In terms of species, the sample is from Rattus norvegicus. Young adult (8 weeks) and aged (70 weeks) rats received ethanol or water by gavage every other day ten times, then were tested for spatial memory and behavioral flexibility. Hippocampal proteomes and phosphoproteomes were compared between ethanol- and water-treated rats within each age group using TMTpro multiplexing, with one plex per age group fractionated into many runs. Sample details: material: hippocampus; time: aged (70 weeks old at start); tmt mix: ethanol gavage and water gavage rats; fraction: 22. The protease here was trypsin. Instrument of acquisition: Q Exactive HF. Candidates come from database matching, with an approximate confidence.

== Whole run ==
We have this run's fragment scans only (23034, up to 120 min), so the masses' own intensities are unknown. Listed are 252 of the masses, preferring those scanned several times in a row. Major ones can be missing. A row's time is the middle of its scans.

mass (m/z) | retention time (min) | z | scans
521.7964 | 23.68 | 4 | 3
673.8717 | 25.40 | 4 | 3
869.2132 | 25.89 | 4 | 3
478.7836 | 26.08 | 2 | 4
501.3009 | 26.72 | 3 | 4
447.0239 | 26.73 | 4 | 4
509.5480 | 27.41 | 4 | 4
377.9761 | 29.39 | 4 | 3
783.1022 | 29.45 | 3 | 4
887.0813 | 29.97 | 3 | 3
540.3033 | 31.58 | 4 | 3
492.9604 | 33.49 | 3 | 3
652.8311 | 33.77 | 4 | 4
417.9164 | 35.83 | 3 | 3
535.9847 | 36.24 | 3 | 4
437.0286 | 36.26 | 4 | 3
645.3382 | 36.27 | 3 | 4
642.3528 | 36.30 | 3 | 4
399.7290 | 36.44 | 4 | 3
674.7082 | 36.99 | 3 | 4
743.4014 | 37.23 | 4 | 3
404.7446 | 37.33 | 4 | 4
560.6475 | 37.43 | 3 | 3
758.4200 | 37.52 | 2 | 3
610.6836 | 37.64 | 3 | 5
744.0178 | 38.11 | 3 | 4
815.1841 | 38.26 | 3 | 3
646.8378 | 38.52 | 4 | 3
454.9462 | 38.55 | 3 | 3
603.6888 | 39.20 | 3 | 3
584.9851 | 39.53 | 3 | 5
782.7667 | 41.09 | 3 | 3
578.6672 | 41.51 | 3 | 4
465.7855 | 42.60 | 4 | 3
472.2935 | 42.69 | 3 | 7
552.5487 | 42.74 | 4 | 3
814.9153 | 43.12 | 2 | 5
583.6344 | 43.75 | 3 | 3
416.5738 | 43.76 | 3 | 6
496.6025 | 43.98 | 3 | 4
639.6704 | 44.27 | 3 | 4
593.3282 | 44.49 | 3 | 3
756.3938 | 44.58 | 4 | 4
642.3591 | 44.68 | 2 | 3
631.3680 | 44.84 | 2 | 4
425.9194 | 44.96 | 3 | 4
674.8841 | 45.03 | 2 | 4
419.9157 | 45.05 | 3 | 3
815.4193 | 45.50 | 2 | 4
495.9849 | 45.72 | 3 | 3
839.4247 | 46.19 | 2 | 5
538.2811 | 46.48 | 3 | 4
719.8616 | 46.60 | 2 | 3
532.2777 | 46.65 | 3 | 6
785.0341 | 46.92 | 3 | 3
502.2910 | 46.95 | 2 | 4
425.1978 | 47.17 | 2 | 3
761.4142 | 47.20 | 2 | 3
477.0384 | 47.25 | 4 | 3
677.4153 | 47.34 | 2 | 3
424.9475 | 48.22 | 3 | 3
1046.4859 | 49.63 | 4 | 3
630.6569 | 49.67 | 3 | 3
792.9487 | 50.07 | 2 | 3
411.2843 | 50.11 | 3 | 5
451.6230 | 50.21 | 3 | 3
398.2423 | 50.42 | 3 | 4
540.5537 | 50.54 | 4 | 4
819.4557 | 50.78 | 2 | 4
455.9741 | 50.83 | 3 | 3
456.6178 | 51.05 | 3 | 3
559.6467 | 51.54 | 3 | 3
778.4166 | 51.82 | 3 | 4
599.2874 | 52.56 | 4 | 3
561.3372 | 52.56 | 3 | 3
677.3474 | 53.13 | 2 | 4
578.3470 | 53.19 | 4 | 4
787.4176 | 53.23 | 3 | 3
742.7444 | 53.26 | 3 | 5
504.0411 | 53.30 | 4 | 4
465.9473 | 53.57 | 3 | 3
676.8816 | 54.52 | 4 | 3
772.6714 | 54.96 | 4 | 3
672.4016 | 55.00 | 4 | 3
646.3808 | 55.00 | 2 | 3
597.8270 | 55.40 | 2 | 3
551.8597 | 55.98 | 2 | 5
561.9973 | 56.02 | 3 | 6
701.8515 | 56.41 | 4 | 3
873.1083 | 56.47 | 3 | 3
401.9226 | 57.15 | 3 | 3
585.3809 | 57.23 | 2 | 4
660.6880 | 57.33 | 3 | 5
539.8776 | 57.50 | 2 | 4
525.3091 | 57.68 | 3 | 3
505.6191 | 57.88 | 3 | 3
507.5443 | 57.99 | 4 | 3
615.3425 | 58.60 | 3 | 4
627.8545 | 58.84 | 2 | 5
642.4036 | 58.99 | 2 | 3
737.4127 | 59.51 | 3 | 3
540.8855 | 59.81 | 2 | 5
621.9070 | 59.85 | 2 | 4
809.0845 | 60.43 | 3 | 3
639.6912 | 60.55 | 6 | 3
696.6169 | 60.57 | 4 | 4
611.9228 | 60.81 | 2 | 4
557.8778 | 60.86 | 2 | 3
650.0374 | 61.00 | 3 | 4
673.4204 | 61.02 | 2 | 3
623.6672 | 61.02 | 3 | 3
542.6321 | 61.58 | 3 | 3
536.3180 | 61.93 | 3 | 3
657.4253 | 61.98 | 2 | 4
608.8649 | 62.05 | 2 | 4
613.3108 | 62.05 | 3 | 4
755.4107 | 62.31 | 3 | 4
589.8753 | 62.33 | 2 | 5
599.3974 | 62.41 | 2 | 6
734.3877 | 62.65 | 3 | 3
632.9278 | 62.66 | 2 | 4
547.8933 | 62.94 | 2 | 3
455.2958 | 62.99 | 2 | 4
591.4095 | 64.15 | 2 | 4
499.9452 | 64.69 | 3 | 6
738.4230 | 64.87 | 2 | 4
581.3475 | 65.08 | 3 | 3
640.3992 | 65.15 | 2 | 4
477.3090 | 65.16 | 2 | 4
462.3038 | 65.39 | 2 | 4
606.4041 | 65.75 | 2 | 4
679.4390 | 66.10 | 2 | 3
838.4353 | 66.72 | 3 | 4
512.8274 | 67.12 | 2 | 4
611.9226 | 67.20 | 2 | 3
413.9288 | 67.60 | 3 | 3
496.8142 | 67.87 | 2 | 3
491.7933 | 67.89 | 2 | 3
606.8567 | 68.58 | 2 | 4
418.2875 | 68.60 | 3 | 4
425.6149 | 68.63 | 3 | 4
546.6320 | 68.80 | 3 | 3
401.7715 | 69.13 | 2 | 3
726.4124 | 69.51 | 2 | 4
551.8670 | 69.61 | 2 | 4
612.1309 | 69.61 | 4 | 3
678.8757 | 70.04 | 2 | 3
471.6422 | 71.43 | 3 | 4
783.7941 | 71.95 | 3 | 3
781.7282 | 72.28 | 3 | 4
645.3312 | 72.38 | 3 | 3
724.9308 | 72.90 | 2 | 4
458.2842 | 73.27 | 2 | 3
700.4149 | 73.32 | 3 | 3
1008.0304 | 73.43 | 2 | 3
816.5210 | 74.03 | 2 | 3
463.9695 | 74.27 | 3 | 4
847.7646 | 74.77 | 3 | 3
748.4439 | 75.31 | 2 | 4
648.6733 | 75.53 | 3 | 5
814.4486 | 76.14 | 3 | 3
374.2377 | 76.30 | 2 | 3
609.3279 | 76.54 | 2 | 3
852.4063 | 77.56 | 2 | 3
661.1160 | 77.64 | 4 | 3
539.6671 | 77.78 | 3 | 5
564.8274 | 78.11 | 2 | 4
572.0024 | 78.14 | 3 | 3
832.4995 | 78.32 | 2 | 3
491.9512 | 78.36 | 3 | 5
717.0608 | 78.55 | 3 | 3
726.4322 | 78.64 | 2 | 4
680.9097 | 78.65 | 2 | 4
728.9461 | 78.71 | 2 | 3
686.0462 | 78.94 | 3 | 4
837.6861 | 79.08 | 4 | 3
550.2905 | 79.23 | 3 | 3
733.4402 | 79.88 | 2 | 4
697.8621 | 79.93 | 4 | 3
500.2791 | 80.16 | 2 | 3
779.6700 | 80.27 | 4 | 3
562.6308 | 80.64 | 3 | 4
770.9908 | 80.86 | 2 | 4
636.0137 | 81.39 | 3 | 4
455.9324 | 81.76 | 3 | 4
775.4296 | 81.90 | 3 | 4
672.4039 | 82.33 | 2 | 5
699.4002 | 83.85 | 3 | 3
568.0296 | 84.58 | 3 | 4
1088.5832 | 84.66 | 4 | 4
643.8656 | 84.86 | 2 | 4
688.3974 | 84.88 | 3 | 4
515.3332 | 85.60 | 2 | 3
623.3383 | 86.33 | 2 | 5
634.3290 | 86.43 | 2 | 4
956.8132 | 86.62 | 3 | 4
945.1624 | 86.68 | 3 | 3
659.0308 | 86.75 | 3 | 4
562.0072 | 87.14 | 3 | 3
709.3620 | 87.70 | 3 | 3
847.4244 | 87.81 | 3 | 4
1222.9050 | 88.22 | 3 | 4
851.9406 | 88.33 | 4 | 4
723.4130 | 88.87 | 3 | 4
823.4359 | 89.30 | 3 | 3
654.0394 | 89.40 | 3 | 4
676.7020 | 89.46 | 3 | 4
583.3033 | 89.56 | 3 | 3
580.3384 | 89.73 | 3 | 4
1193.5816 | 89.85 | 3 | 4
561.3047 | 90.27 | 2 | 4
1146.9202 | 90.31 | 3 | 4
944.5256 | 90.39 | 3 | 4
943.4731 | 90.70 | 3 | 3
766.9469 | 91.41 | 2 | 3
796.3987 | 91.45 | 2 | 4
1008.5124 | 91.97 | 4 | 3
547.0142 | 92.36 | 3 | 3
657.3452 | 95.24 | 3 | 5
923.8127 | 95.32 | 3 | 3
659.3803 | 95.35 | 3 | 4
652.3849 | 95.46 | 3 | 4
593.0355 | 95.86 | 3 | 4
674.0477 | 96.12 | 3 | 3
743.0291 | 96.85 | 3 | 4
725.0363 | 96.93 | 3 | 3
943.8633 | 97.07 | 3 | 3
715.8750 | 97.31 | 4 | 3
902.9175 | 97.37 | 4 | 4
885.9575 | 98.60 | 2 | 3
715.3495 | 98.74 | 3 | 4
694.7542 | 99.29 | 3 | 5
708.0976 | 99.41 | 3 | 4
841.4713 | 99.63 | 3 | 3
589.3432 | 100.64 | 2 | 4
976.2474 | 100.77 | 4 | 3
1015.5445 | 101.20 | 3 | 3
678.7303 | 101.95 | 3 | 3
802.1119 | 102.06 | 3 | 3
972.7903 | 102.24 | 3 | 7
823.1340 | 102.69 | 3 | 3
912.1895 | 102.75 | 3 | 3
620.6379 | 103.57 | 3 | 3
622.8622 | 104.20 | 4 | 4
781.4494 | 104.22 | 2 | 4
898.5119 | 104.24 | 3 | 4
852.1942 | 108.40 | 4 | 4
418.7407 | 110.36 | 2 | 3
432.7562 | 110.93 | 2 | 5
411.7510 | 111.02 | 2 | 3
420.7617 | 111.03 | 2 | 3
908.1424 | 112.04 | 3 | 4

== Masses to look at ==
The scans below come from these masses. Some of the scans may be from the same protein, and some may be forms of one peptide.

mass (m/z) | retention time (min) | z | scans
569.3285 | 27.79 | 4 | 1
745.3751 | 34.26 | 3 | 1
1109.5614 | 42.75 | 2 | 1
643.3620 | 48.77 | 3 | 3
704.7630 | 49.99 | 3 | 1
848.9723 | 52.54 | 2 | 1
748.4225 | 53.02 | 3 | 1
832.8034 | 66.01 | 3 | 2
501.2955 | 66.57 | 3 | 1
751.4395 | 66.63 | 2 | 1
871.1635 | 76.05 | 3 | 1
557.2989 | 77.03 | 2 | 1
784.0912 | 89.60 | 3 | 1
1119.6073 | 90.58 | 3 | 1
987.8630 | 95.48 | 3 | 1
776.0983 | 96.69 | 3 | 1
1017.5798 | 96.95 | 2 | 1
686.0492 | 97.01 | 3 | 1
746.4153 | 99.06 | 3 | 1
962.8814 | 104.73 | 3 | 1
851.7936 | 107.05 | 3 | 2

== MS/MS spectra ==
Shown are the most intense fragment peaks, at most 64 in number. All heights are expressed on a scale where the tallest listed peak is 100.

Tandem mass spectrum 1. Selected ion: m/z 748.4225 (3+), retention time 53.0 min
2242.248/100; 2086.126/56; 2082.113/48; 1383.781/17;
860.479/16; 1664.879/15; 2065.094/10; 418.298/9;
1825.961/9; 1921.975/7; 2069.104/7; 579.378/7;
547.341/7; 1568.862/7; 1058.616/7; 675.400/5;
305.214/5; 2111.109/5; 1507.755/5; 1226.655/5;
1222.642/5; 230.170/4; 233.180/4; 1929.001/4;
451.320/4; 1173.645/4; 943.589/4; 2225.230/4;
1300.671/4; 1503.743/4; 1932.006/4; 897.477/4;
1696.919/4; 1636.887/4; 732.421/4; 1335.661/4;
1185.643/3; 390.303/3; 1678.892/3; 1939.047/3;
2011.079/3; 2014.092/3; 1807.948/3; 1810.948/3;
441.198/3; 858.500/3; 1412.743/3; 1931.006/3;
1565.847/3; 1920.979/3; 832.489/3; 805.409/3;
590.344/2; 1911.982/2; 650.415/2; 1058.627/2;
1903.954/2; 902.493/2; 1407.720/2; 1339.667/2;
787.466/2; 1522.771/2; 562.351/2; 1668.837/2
Peaks accounted for: none
Interpretation: no peptide assigned

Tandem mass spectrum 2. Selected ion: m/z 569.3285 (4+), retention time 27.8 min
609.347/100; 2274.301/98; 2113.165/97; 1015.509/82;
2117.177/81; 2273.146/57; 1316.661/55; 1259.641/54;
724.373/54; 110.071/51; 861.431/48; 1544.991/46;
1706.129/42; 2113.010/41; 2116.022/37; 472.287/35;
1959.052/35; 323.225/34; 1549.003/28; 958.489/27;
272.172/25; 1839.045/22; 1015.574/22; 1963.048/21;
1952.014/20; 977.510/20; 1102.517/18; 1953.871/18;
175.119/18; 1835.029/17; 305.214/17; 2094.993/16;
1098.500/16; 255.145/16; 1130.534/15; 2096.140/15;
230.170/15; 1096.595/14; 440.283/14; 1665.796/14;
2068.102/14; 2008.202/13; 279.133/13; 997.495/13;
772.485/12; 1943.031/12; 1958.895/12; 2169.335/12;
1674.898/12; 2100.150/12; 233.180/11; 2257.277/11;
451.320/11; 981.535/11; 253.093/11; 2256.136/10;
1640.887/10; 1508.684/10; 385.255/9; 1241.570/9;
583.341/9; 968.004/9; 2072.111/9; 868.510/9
Peaks accounted for: none
Interpretation: unassigned

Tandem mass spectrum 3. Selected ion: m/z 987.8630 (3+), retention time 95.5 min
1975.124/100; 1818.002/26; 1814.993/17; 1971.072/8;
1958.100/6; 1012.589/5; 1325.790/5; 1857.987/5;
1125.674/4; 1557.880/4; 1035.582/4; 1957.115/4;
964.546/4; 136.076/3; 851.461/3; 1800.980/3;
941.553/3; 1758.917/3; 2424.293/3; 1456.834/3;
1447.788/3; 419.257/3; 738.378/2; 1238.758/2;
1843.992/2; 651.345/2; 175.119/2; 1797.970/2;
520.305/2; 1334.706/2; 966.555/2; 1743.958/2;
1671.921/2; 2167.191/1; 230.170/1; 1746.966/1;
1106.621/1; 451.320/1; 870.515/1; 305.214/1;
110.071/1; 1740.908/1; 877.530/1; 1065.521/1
Peaks accounted for:
m/z 877.530: b6
m/z 1758.917: b15
m/z 1857.987: b16
m/z 1971.072: b17
m/z 2167.191: b19
m/z 2424.293: b22
m/z 1740.908: b15-H2O
m/z 1334.706: b24-H2O++
m/z 110.071: H immonium
m/z 136.076: Y immonium
m/z 305.214: whole tag
Interpretation: (+304.21)-TLTGTVIDSGDGVTHVIPVAEGYVIGS
Conf.: 60%
Runners-up: none close

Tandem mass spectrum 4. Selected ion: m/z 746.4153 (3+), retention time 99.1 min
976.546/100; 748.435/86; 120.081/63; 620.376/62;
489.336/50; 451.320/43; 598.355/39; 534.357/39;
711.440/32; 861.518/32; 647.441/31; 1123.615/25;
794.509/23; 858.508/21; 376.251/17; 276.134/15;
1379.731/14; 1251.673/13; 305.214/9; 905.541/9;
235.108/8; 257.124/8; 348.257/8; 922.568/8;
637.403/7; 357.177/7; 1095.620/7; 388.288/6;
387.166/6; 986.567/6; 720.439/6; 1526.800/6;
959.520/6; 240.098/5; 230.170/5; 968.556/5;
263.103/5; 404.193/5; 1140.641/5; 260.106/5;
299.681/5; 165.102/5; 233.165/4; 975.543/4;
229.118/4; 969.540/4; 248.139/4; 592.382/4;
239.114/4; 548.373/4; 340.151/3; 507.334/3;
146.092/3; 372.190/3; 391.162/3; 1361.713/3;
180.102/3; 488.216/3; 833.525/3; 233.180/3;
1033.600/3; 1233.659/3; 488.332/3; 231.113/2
Peaks accounted for:
m/z 451.320: y1
m/z 598.355: y2
m/z 299.681: y2++
m/z 711.440: y3
m/z 858.508: y4
m/z 986.567: y5
m/z 376.251: b1
m/z 489.336: b2
m/z 620.376: b3
m/z 748.435: b4
m/z 861.518: b5
m/z 976.546: b6
m/z 1123.615: b7
m/z 1251.673: b8
m/z 1379.731: b9
m/z 1526.800: b10
m/z 534.357: y2-CH4SO
m/z 647.441: y3-CH4SO
m/z 794.509: y4-CH4SO
m/z 922.568: y5-CH4SO
m/z 969.540: y5-NH3
m/z 959.520: b6-NH3
m/z 1233.659: b8-H2O
m/z 1361.713: b9-H2O
m/z 348.257: a1
m/z 592.382: a3
m/z 720.439: a4
m/z 833.525: a5
m/z 1095.620: a7
m/z 229.118: internal-LD
m/z 235.108: internal-DF-CO
m/z 248.139: internal-FQ-CO
m/z 257.124: internal-QQ
m/z 260.106: internal-MQ
m/z 263.103: internal-DF
m/z 276.134: internal-FQ
m/z 357.177: internal-QLD
m/z 391.162: internal-DFQ
m/z 404.193: internal-FQQ
m/z 488.216: internal-MQLD
m/z 120.081: F immonium
m/z 305.214: whole tag
Interpretation: (+304.21)-ALMQLDFQQFLM(+15.99)K(+304.21)
Conf.: 99%
Runners-up: none close

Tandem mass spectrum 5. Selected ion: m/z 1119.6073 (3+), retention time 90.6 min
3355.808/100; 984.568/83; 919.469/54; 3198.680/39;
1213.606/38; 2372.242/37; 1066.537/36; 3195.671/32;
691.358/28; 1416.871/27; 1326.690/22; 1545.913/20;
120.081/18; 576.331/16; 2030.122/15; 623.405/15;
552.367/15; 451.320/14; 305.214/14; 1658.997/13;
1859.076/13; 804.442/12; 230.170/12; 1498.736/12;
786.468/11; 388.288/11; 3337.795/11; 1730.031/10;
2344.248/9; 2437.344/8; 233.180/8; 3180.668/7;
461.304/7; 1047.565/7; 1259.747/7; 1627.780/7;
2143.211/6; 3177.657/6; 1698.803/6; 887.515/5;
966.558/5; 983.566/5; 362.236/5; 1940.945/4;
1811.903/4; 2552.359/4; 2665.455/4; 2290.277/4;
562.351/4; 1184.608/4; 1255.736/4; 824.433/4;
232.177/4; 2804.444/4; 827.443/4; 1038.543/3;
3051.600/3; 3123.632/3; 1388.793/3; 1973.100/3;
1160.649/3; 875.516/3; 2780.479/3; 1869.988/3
Peaks accounted for:
m/z 451.320: y1
m/z 552.367: y2
m/z 623.405: y3
m/z 786.468: y4
m/z 887.515: y5
m/z 984.568: y6
m/z 1416.871: y7
m/z 1545.913: y8
m/z 1658.997: y9
m/z 1730.031: y10
m/z 1859.076: y11
m/z 362.236: b1
m/z 461.304: b2
m/z 576.331: b3
m/z 691.358: b4
m/z 804.442: b5
m/z 919.469: b6
m/z 1066.537: b7
m/z 1213.606: b8
m/z 1326.690: b9
m/z 1498.736: b11
m/z 1627.780: b12
m/z 1698.803: b13
m/z 1811.903: b14
m/z 1940.945: b15
m/z 966.558: y6-H2O
m/z 1038.543: a7
m/z 562.351: internal-EK(+304.21)
m/z 120.081: F immonium
m/z 305.214: whole tag
Interpretation: (+304.21)-GVDDLDFFIGDEAIEK(+304.21)PTYATK(+304.21)
Conf.: 99%
Runners-up: none close

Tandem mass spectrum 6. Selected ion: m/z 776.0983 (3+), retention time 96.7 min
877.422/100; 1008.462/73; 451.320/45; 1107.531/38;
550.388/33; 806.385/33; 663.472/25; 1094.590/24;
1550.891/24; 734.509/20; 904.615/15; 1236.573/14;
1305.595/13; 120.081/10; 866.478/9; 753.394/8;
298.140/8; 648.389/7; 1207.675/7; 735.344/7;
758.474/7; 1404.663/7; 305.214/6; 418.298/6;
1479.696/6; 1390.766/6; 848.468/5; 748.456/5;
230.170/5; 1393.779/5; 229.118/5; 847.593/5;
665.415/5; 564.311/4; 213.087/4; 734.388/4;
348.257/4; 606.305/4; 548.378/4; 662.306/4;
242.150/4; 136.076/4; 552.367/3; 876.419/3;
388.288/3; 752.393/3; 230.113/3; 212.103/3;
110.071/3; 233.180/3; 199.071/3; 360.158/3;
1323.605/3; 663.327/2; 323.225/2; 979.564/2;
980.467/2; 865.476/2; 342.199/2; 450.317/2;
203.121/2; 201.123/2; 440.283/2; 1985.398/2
Peaks accounted for:
m/z 451.320: y1
m/z 550.388: y2
m/z 663.472: y3
m/z 734.509: y4
m/z 847.593: y5
m/z 904.615: y6
m/z 606.305: b3
m/z 735.344: b4
m/z 806.385: b5
m/z 877.422: b6
m/z 1008.462: b7
m/z 1107.531: b8
m/z 1236.573: b9
m/z 1323.605: b10
m/z 1479.696: b12
m/z 1305.595: b10-H2O
m/z 1404.663: b11-H2O
m/z 980.467: a7
m/z 201.123: internal-VE-CO
m/z 229.118: internal-VE
m/z 242.150: internal-GLA
m/z 360.158: internal-MVE
m/z 305.214: whole tag
Interpretation: (+304.21)-GEDEAAMVESVGLALVK(+304.21)
Conf.: 99%
Runners-up: none close

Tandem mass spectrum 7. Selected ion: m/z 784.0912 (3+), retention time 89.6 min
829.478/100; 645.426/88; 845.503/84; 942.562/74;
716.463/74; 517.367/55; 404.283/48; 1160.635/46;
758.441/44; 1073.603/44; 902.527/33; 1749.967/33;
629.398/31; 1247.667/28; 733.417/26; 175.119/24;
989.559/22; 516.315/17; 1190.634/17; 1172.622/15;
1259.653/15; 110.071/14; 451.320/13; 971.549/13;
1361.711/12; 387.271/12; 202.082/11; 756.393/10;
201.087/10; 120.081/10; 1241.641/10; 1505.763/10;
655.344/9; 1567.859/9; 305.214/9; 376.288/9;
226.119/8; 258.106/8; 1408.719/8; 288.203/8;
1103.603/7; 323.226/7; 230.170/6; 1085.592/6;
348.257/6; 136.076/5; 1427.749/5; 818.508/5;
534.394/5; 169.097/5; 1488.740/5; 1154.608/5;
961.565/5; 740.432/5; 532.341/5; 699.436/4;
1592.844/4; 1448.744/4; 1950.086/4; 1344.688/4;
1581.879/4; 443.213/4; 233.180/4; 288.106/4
Peaks accounted for:
m/z 175.119: y1
m/z 288.203: y2
m/z 387.271: y3
m/z 516.315: y4
m/z 629.398: y5
m/z 758.441: y6
m/z 829.478: y7
m/z 942.562: y8
m/z 1073.603: y9
m/z 1160.635: y10
m/z 1247.667: y11
m/z 1361.711: y12
m/z 1448.744: y13
m/z 1505.763: y14
m/z 404.283: b1
m/z 517.367: b2
m/z 645.426: b3
m/z 716.463: b4
m/z 845.503: b5
m/z 902.527: b6
m/z 989.559: b7
m/z 1103.603: b8
m/z 1190.634: b9
m/z 1408.719: b11
m/z 740.432: y6-H2O
m/z 1344.688: y12-NH3
m/z 1488.740: y14-NH3
m/z 699.436: b4-NH3
m/z 971.549: b7-H2O
m/z 1085.592: b8-H2O
m/z 1172.622: b9-H2O
m/z 1259.653: b10-H2O
m/z 376.288: a1
m/z 961.565: a7
m/z 201.087: internal-AE
m/z 202.082: internal-SN
m/z 443.213: internal-AEIE
m/z 305.214: whole tag
Interpretation: (+304.21)-VIQAEGSNSSMLAEIEVLR
Conf.: 99%
Runners-up: none close

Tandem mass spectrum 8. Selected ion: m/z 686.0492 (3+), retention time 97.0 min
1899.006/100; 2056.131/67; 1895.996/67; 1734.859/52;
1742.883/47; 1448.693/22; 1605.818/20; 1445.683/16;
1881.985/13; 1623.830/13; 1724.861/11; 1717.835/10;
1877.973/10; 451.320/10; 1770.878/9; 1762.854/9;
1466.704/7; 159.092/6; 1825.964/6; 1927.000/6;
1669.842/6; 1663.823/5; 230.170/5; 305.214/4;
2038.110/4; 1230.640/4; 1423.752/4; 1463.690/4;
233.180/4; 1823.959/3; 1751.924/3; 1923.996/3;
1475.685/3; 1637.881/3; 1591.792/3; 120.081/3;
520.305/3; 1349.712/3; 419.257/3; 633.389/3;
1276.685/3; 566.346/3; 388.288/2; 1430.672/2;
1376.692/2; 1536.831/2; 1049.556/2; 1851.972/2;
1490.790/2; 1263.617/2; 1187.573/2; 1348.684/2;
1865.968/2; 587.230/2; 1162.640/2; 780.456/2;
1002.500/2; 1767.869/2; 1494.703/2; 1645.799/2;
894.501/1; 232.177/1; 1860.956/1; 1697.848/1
Peaks accounted for: none
Interpretation: no peptide assigned

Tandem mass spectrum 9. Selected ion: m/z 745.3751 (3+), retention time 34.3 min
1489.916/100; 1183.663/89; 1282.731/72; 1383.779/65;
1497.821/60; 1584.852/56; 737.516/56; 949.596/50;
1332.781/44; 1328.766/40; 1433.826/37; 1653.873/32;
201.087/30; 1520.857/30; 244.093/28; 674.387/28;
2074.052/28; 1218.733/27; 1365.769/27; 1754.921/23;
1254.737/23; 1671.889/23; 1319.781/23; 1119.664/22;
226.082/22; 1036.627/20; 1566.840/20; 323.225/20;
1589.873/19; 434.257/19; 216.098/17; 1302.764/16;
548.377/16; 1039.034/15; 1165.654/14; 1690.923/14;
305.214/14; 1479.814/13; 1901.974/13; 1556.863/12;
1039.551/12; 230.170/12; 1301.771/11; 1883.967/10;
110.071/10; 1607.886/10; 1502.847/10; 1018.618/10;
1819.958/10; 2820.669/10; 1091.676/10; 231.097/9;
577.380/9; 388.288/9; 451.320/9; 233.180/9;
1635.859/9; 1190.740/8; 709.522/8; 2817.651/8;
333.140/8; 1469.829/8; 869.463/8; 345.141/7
Peaks accounted for:
m/z 333.140: y3
m/z 737.516: b1
m/z 949.596: b3
m/z 1036.627: b4
m/z 1183.663: b5
m/z 1282.731: b6
m/z 1383.779: b7
m/z 1497.821: b8
m/z 1584.852: b9
m/z 1671.889: b10
m/z 1901.974: b12
m/z 201.087: y2-H2O
m/z 1018.618: b4-H2O
m/z 1119.664: b5-CH4SO
m/z 1165.654: b5-H2O
m/z 1218.733: b6-CH4SO
m/z 1319.781: b7-CH4SO
m/z 1365.769: b7-H2O
m/z 1433.826: b8-CH4SO
m/z 1479.814: b8-H2O
m/z 1520.857: b9-CH4SO
m/z 1566.840: b9-H2O
m/z 1607.886: b10-CH4SO
m/z 1653.873: b10-H2O
m/z 1754.921: b11-H2O
m/z 1883.967: b12-H2O
m/z 709.522: a1
m/z 1254.737: a6
m/z 1469.829: a8
m/z 1556.863: a9
m/z 216.098: internal-TN
m/z 226.082: internal-EN-H2O
m/z 231.097: internal-TE
m/z 244.093: internal-EN
m/z 345.141: internal-TEN
m/z 305.214: whole tag
Interpretation: (+304.21)-K(+304.21)PDSM(+15.99)VTNSSTENEA
Conf.: 99%
Runners-up: none close

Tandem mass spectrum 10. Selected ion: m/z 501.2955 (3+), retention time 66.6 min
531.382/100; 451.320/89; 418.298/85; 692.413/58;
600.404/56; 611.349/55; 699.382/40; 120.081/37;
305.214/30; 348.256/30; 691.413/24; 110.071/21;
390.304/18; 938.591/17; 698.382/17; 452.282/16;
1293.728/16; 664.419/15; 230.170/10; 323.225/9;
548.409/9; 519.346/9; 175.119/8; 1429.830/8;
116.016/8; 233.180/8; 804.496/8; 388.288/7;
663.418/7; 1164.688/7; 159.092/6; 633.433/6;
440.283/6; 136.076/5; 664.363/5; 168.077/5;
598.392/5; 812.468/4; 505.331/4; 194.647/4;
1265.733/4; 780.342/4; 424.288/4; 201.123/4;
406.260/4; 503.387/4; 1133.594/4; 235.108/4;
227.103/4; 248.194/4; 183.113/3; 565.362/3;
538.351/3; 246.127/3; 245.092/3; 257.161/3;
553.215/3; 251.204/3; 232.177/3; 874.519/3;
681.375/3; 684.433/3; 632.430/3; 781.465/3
Peaks accounted for:
m/z 451.320: y1
m/z 611.349: y2
m/z 698.382: y3
m/z 418.298: b1
m/z 531.382: b2
m/z 691.413: b3
m/z 804.496: b4
m/z 390.304: a1
m/z 503.387: a2
m/z 663.418: a3
m/z 183.113: internal-IS-H2O
m/z 201.123: internal-IS
m/z 305.214: whole tag
Interpretation: (+304.21)-ILC(+57.02)ISC(+57.02)K(+304.21)
Conf.: 99%
Runners-up: none close

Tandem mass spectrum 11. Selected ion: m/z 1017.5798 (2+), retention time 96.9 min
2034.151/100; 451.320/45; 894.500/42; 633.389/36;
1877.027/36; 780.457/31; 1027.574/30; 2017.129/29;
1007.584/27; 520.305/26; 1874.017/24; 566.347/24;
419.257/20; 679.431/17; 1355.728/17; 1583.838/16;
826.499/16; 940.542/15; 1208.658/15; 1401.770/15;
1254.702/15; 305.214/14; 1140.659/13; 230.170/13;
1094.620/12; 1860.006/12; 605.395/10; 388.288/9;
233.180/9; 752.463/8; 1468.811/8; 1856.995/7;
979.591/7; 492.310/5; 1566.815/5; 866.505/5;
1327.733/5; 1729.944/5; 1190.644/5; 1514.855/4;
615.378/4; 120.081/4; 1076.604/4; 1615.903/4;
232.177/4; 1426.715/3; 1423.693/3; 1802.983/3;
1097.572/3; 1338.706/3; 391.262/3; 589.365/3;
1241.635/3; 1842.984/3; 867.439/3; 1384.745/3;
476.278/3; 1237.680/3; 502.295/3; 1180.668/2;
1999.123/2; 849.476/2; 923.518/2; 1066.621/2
Peaks accounted for:
m/z 451.320: y1
m/z 566.347: y2
m/z 679.431: y3
m/z 826.499: y4
m/z 940.542: y5
m/z 1027.574: y6
m/z 1140.659: y7
m/z 1254.702: y8
m/z 1401.770: y9
m/z 1514.855: y10
m/z 1615.903: y11
m/z 419.257: b1
m/z 520.305: b2
m/z 633.389: b3
m/z 780.457: b4
m/z 894.500: b5
m/z 1007.584: b6
m/z 1094.620: b7
m/z 1208.658: b8
m/z 1355.728: b9
m/z 1468.811: b10
m/z 1583.838: b11
m/z 923.518: y5-NH3
m/z 1237.680: y8-NH3
m/z 1384.745: y9-NH3
m/z 502.295: b2-H2O
m/z 615.378: b3-H2O
m/z 1076.604: b7-H2O
m/z 1190.644: b8-H2O
m/z 1338.706: b9-NH3
m/z 1566.815: b11-NH3
m/z 391.262: a1
m/z 492.310: a2
m/z 605.395: a3
m/z 752.463: a4
m/z 866.505: a5
m/z 979.591: a6
m/z 1066.621: a7
m/z 1180.668: a8
m/z 1327.733: a9
m/z 2034.151: precursor
m/z 120.081: F immonium
m/z 305.214: whole tag
Interpretation: (+304.21)-NTLFNLSNFLDK(+304.21)
Conf.: 99%
Runners-up: none close

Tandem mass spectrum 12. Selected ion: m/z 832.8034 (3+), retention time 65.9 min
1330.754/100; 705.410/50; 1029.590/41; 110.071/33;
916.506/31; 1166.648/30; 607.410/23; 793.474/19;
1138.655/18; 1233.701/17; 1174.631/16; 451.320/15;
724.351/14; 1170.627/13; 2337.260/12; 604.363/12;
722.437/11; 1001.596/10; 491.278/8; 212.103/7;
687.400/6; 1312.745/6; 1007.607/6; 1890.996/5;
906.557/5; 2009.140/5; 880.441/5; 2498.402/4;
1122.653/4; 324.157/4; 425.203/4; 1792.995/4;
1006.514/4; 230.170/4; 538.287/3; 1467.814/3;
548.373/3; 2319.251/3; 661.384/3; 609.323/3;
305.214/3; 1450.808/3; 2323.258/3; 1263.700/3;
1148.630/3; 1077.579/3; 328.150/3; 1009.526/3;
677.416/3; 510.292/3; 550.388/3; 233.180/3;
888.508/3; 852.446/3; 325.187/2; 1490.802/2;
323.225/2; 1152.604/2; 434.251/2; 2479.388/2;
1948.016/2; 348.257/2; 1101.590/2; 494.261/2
Peaks accounted for:
m/z 451.320: y1
m/z 550.388: y2
m/z 607.410: y3
m/z 722.437: y4
m/z 793.474: y5
m/z 906.557: y6
m/z 1007.607: y7
m/z 1233.701: y9
m/z 1330.754: y10
m/z 1467.814: y11
m/z 491.278: b2
m/z 604.363: b3
m/z 705.410: b4
m/z 916.506: b6
m/z 1029.590: b7
m/z 1166.648: b8
m/z 1263.700: b9
m/z 1312.745: y10-H2O
m/z 687.400: b4-H2O
m/z 1148.630: b8-H2O
m/z 677.416: a4
m/z 888.508: a6
m/z 1001.596: a7
m/z 1138.655: a8
m/z 212.103: internal-PN
m/z 324.157: internal-PPE
m/z 325.187: internal-PNL
m/z 328.150: internal-PET
m/z 425.203: internal-PPET
m/z 538.287: internal-PPETI
m/z 609.323: internal-PPETIA
m/z 110.071: H immonium
m/z 305.214: whole tag
Interpretation: (+304.21)-GELTPNLHPPETIADGVK(+304.21)
Conf.: 99%
Runners-up: none close

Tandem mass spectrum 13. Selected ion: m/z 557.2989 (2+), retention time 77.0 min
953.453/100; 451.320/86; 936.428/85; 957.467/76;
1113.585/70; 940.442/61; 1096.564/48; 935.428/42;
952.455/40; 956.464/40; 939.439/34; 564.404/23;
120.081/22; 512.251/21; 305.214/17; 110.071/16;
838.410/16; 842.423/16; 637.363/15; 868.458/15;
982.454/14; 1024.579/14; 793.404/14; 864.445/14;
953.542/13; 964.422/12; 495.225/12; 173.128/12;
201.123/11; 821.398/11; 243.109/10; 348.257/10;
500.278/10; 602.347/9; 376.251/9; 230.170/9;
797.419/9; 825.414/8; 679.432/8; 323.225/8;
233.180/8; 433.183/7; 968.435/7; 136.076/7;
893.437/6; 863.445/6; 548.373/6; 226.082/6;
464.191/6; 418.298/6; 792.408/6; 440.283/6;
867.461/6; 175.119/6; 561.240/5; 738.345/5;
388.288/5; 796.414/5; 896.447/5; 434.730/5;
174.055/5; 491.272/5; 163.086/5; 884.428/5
Peaks accounted for: none
Interpretation: no confident match

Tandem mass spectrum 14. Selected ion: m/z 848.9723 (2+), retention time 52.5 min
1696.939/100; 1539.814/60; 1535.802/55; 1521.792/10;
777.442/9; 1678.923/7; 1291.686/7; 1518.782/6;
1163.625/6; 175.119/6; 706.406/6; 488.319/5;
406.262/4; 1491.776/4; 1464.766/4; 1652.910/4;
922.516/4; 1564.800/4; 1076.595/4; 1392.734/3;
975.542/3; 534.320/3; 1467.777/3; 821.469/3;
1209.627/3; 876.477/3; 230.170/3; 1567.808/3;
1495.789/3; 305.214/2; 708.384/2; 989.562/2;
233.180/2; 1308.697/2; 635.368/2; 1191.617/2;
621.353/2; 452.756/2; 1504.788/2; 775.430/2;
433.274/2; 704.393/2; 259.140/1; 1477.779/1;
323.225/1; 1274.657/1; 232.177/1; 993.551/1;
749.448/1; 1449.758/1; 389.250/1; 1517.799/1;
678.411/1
Peaks accounted for:
m/z 175.119: y1
m/z 389.250: y3
m/z 488.319: y4
m/z 704.393: y6
m/z 775.430: y7
m/z 876.477: y8
m/z 989.562: y9
m/z 1076.595: y10
m/z 1163.625: y11
m/z 1291.686: y12
m/z 406.262: b1
m/z 534.320: b2
m/z 621.353: b3
m/z 708.384: b4
m/z 821.469: b5
m/z 922.516: b6
m/z 993.551: b7
m/z 1209.627: b9
m/z 1308.697: b10
m/z 259.140: y2-NH3
m/z 1274.657: y12-NH3
m/z 975.542: b7-H2O
m/z 1191.617: b9-H2O
m/z 1696.939: precursor
m/z 305.214: whole tag
Interpretation: (+304.21)-TQSSLTASEVLTR
Conf.: 99%
Runners-up: none close

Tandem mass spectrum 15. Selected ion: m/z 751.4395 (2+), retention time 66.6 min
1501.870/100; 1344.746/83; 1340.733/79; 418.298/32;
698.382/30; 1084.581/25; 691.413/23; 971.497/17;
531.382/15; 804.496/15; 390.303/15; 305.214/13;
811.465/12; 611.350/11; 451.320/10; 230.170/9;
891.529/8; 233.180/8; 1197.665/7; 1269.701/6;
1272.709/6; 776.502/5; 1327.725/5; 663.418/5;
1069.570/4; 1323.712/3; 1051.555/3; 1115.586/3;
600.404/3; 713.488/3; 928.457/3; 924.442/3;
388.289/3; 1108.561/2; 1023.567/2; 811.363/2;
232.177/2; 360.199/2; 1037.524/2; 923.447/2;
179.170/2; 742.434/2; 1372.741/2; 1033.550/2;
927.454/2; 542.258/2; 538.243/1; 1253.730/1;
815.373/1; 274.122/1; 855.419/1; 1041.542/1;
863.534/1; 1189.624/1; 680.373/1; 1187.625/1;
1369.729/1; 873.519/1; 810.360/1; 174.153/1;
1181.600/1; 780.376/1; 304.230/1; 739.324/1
Same neutral mass as scan 10, at another charge and at about the same time. The peaks in common include that scan's b1, b2, b3, b4, y1, y2 and y3.
Peaks accounted for:
m/z 451.320: y1
m/z 611.350: y2
m/z 698.382: y3
m/z 811.465: y4
m/z 971.497: y5
m/z 1084.581: y6
m/z 418.298: b1
m/z 531.382: b2
m/z 691.413: b3
m/z 804.496: b4
m/z 891.529: b5
m/z 1051.555: b6
m/z 680.373: y3-H2O
m/z 873.519: b5-H2O
m/z 1033.550: b6-H2O
m/z 390.303: a1
m/z 663.418: a3
m/z 776.502: a4
m/z 863.534: a5
m/z 1023.567: a6
m/z 742.434: precursor-H2O++
m/z 1501.870: precursor
m/z 305.214: whole tag
Interpretation: (+304.21)-ILC(+57.02)ISC(+57.02)K(+304.21)
Conf.: 99%
Runners-up: none close

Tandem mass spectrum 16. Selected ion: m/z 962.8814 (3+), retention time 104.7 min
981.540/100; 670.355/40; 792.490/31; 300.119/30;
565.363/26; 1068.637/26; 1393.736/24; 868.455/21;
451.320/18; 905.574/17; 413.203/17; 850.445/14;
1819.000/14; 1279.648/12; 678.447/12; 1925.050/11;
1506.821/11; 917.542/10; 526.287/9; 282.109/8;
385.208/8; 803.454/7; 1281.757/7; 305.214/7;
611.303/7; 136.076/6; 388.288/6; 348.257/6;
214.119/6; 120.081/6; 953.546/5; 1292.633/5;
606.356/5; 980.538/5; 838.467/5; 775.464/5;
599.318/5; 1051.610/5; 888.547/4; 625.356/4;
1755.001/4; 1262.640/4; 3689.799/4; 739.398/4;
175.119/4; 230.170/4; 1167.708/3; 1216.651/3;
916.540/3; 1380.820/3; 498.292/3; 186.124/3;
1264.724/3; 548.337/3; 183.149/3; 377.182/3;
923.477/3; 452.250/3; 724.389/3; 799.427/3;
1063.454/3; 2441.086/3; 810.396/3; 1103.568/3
Peaks accounted for:
m/z 451.320: y1
m/z 565.363: y2
m/z 678.447: y3
m/z 792.490: y4
m/z 905.574: y5
m/z 1068.637: y6
m/z 1167.708: y7
m/z 1281.757: y8
m/z 1380.820: y9
m/z 953.546: y14++
m/z 452.250: b1
m/z 599.318: b2
m/z 670.355: b3
m/z 868.455: b5
m/z 981.540: b6
m/z 1393.736: b10
m/z 1506.821: b11
m/z 1819.000: b14
m/z 548.337: y2-NH3
m/z 775.464: y4-NH3
m/z 888.547: y5-NH3
m/z 1051.610: y6-NH3
m/z 1264.724: y8-NH3
m/z 606.356: b3-CH4SO
m/z 850.445: b5-H2O
m/z 917.542: b6-CH4SO
m/z 1216.651: b9-CH4SO
m/z 1262.640: b9-H2O
m/z 1755.001: b14-CH4SO
m/z 186.124: internal-VN-CO
m/z 214.119: internal-VN
m/z 282.109: internal-PSD-H2O
m/z 300.119: internal-PSD
m/z 377.182: internal-NVY
m/z 413.203: internal-LPSD
m/z 526.287: internal-PSDLL
m/z 611.303: internal-PTLPSD
m/z 625.356: internal-PSDLLV
m/z 120.081: F immonium
m/z 136.076: Y immonium
m/z 305.214: whole tag
Interpretation: (+304.21)-M(+15.99)FAPTLPSDLLVNVYINLNK(+304.21)
Conf.: 99%
Runners-up: none close

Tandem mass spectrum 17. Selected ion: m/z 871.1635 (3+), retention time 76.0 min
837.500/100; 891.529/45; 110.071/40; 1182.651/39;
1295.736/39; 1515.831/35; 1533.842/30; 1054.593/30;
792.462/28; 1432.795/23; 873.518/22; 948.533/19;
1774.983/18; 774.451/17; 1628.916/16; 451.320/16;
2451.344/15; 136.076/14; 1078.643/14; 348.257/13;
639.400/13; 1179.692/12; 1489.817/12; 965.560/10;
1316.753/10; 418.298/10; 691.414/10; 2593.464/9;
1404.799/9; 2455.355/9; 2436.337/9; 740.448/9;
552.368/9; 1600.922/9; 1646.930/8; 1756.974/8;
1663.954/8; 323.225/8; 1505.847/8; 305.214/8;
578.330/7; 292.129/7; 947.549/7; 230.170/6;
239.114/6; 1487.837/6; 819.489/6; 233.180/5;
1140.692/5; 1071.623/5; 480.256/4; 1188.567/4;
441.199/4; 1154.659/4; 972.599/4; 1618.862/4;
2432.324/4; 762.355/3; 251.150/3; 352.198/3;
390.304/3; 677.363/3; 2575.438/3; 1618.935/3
Peaks accounted for:
m/z 451.320: y1
m/z 552.368: y2
m/z 639.400: y3
m/z 740.448: y4
m/z 837.500: y5
m/z 965.560: y6
m/z 1078.643: y7
m/z 1179.692: y8
m/z 1316.753: y9
m/z 418.298: b1
m/z 578.330: b2
m/z 691.414: b3
m/z 792.462: b4
m/z 891.529: b5
m/z 1054.593: b6
m/z 1182.651: b7
m/z 1295.736: b8
m/z 1432.795: b9
m/z 1533.842: b10
m/z 1646.930: b11
m/z 1774.983: b12
m/z 819.489: y5-H2O
m/z 947.549: y6-H2O
m/z 948.533: y6-NH3
m/z 774.451: b4-H2O
m/z 873.518: b5-H2O
m/z 1515.831: b10-H2O
m/z 1628.916: b11-H2O
m/z 1756.974: b12-H2O
m/z 390.304: a1
m/z 1154.659: a7
m/z 1404.799: a9
m/z 1505.847: a10
m/z 1618.935: a11
m/z 239.114: internal-HT
m/z 251.150: internal-LH
m/z 292.129: internal-YQ
m/z 352.198: internal-LHT
m/z 480.256: internal-QLHT
m/z 110.071: H immonium
m/z 136.076: Y immonium
m/z 305.214: whole tag
Interpretation: (+304.21)-LC(+57.02)LTVYQLHTLQPTSTK(+304.21)
Conf.: 99%
Runners-up: none close

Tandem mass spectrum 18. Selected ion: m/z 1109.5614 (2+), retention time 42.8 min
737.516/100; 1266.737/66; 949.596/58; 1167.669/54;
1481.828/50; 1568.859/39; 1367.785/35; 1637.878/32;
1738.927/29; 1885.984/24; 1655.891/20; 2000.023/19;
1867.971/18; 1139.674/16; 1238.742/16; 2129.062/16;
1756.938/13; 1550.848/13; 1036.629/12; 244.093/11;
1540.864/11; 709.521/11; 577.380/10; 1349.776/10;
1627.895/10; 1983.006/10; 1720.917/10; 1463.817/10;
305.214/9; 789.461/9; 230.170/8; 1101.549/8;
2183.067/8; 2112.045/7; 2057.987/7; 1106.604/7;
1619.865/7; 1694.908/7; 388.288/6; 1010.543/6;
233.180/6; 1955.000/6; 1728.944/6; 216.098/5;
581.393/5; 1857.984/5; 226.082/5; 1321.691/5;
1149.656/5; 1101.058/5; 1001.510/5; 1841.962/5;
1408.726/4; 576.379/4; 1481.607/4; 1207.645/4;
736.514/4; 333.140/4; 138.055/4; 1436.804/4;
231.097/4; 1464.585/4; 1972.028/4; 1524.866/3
Compared with scan 9, the neutral mass is about 16.00 Da lighter. Recurring here: scan 9's b1, b3, b4 and y3. Moved by the same mass: that scan's b5 to 1167.669, b6 to 1266.737, b7 to 1367.785, b8 to 1481.828, b9 to 1568.859.
Peaks accounted for:
m/z 333.140: y3
m/z 1481.607: y14
m/z 737.516: b1
m/z 949.596: b3
m/z 1036.629: b4
m/z 1167.669: b5
m/z 1266.737: b6
m/z 1367.785: b7
m/z 1481.828: b8
m/z 1568.859: b9
m/z 1655.891: b10
m/z 1756.938: b11
m/z 1885.984: b12
m/z 2000.023: b13
m/z 2129.062: b14
m/z 1464.585: y14-NH3
m/z 1149.656: b5-H2O
m/z 1349.776: b7-H2O
m/z 1463.817: b8-H2O
m/z 1550.848: b9-H2O
m/z 1637.878: b10-H2O
m/z 1738.927: b11-H2O
m/z 1867.971: b12-H2O
m/z 1983.006: b13-NH3
m/z 2112.045: b14-NH3
m/z 709.521: a1
m/z 1139.674: a5
m/z 1238.742: a6
m/z 1540.864: a9
m/z 1627.895: a10
m/z 1728.944: a11
m/z 1857.984: a12
m/z 1972.028: a13
m/z 216.098: internal-TN
m/z 226.082: internal-EN-H2O
m/z 231.097: internal-TE
m/z 244.093: internal-EN
m/z 305.214: whole tag
Interpretation: (+304.21)-K(+304.21)PDSMVTNSSTENEA
Conf.: 99%
Runners-up: none close

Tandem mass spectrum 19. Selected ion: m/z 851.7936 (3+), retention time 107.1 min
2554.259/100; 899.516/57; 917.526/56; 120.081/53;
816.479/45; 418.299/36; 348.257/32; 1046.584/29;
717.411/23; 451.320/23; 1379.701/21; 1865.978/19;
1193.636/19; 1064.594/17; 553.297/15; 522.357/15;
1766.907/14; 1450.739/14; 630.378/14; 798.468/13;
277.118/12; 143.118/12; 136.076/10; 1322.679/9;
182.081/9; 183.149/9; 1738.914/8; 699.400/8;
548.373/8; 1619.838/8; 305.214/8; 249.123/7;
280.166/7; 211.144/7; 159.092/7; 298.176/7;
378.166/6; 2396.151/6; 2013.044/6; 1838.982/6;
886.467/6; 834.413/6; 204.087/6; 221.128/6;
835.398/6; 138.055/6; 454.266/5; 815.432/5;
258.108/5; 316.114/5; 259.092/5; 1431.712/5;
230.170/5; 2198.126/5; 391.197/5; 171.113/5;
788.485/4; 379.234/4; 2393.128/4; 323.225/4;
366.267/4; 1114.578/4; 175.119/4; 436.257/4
Peaks accounted for: none
Interpretation: unassigned

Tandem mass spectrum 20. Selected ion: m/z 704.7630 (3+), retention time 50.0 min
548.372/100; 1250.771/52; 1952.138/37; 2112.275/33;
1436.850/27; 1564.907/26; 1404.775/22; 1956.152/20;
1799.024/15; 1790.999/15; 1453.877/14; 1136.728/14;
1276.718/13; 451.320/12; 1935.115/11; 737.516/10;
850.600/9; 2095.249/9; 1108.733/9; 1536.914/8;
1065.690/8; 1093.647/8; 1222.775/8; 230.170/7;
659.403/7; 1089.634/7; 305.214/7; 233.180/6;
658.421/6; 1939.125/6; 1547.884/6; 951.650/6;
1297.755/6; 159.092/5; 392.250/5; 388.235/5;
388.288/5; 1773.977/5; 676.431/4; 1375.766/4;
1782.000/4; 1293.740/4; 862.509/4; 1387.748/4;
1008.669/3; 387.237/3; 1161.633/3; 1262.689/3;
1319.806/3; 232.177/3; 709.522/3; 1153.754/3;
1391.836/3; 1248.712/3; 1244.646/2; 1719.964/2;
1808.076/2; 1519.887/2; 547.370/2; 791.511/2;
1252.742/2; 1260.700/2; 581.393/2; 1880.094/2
Peaks accounted for:
m/z 451.320: y1
m/z 548.372: y2
m/z 676.431: y3
m/z 862.509: y4
m/z 1161.633: y8
m/z 1262.689: y9
m/z 1375.766: y10
m/z 737.516: b1
m/z 850.600: b2
m/z 951.650: b3
m/z 1008.669: b4
m/z 1065.690: b5
m/z 1136.728: b6
m/z 1250.771: b7
m/z 1436.850: b8
m/z 1564.907: b9
m/z 658.421: y3-H2O
m/z 659.403: y3-NH3
m/z 1547.884: b9-NH3
m/z 709.522: a1
m/z 1108.733: a6
m/z 1222.775: a7
m/z 1536.914: a9
m/z 2112.275: precursor
m/z 159.092: W immonium
m/z 305.214: whole tag
Interpretation: (+304.21)-K(+304.21)LTGGANWQPK(+304.21)
Conf.: 99%
Runners-up: none close

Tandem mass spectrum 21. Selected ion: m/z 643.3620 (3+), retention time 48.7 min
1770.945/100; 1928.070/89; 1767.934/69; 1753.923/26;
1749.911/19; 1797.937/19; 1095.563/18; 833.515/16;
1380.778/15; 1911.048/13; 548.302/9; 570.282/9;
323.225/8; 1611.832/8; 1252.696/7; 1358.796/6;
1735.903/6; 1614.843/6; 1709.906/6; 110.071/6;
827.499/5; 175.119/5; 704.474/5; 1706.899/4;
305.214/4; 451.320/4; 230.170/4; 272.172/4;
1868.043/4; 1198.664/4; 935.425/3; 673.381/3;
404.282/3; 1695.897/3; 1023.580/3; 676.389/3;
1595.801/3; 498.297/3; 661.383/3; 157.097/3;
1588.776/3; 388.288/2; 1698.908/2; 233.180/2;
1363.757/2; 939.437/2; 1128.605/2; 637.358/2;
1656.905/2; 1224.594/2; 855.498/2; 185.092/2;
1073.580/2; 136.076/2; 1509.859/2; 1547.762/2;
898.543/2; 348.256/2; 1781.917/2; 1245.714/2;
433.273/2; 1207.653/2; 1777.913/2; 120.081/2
Peaks accounted for:
m/z 175.119: y1
m/z 272.172: y2
m/z 704.474: y3
m/z 833.515: y4
m/z 1245.714: y8
m/z 1358.796: y9
m/z 433.273: b1
m/z 570.282: b2
m/z 1095.563: b7
m/z 1224.594: b8
m/z 1656.905: b9
m/z 637.358: precursor-H2O+++
m/z 1928.070: precursor
m/z 305.214: whole tag
Interpretation: (+304.21)-QDLPSLDEK(+304.21)PR with a sodium ion in place of a proton (+21.982 Da) (unlocalised)
Conf.: 40%
Runners-up: none close

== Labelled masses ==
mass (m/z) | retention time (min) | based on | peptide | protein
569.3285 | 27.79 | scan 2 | not assigned | -
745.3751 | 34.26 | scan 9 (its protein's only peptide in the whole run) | (+304.21)-K(+304.21)PDSM(+15.99)VTNSSTENEA | Dync1li2 (rests on one peptide)
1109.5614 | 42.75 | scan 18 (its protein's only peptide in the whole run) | (+304.21)-K(+304.21)PDSMVTNSSTENEA | Dync1li2 (rests on one peptide)
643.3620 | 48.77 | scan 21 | (+304.21)-QDLPSLDEK(+304.21)PR with a sodium ion in place of a proton (+21.982 Da) (unlocalised) (only a guess) | Hspa4l, if the peptide is right
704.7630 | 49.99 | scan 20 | (+304.21)-K(+304.21)LTGGANWQPK(+304.21) | Snap91
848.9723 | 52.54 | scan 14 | (+304.21)-TQSSLTASEVLTR | Luzp1
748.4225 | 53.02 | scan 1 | not assigned | -
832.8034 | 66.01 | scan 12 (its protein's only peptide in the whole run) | (+304.21)-GELTPNLHPPETIADGVK(+304.21) | Srr (rests on one peptide)
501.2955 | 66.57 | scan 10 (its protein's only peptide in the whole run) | (+304.21)-ILC(+57.02)ISC(+57.02)K(+304.21) | Scn1b (rests on one peptide)
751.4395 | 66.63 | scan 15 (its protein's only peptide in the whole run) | (+304.21)-ILC(+57.02)ISC(+57.02)K(+304.21) | Scn1b (rests on one peptide)
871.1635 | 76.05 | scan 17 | (+304.21)-LC(+57.02)LTVYQLHTLQPTSTK(+304.21) | Rogdi
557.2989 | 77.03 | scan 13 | not assigned | -
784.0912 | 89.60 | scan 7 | (+304.21)-VIQAEGSNSSMLAEIEVLR | Luzp1
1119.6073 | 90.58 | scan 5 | (+304.21)-GVDDLDFFIGDEAIEK(+304.21)PTYATK(+304.21) | Actr3
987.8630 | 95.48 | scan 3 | (+304.21)-TLTGTVIDSGDGVTHVIPVAEGYVIGS (uncertain) | Actr3, if the peptide is right
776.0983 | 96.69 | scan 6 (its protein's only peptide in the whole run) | (+304.21)-GEDEAAMVESVGLALVK(+304.21) | Gne (rests on one peptide)
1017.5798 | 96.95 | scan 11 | (+304.21)-NTLFNLSNFLDK(+304.21) | Snap91 (or a close relative)
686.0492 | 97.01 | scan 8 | not assigned | -
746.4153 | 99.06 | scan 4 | (+304.21)-ALMQLDFQQFLM(+15.99)K(+304.21) | Vps50
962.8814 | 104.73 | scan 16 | (+304.21)-M(+15.99)FAPTLPSDLLVNVYINLNK(+304.21) | Rogdi
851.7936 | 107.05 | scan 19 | not assigned | -

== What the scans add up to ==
- Scans 7 and 14: 2 peptides of Leucine zipper protein 1 (Luzp1, Q9ESV1). These scans cover residues 51-69 and 991-1003 of its 1051 residues.
- Scans 11 and 20: 2 peptides of Clathrin coat assembly protein AP180 (Snap91, Q05140). These scans cover residues 101-112 and 800-810 of its 915 residues. 1 of the peptides could also come from a close relative.
- Scans 16 and 17: 2 peptides of Protein rogdi homolog (Rogdi, Q4V7D2). These scans cover residues 179-215 of its 287 residues.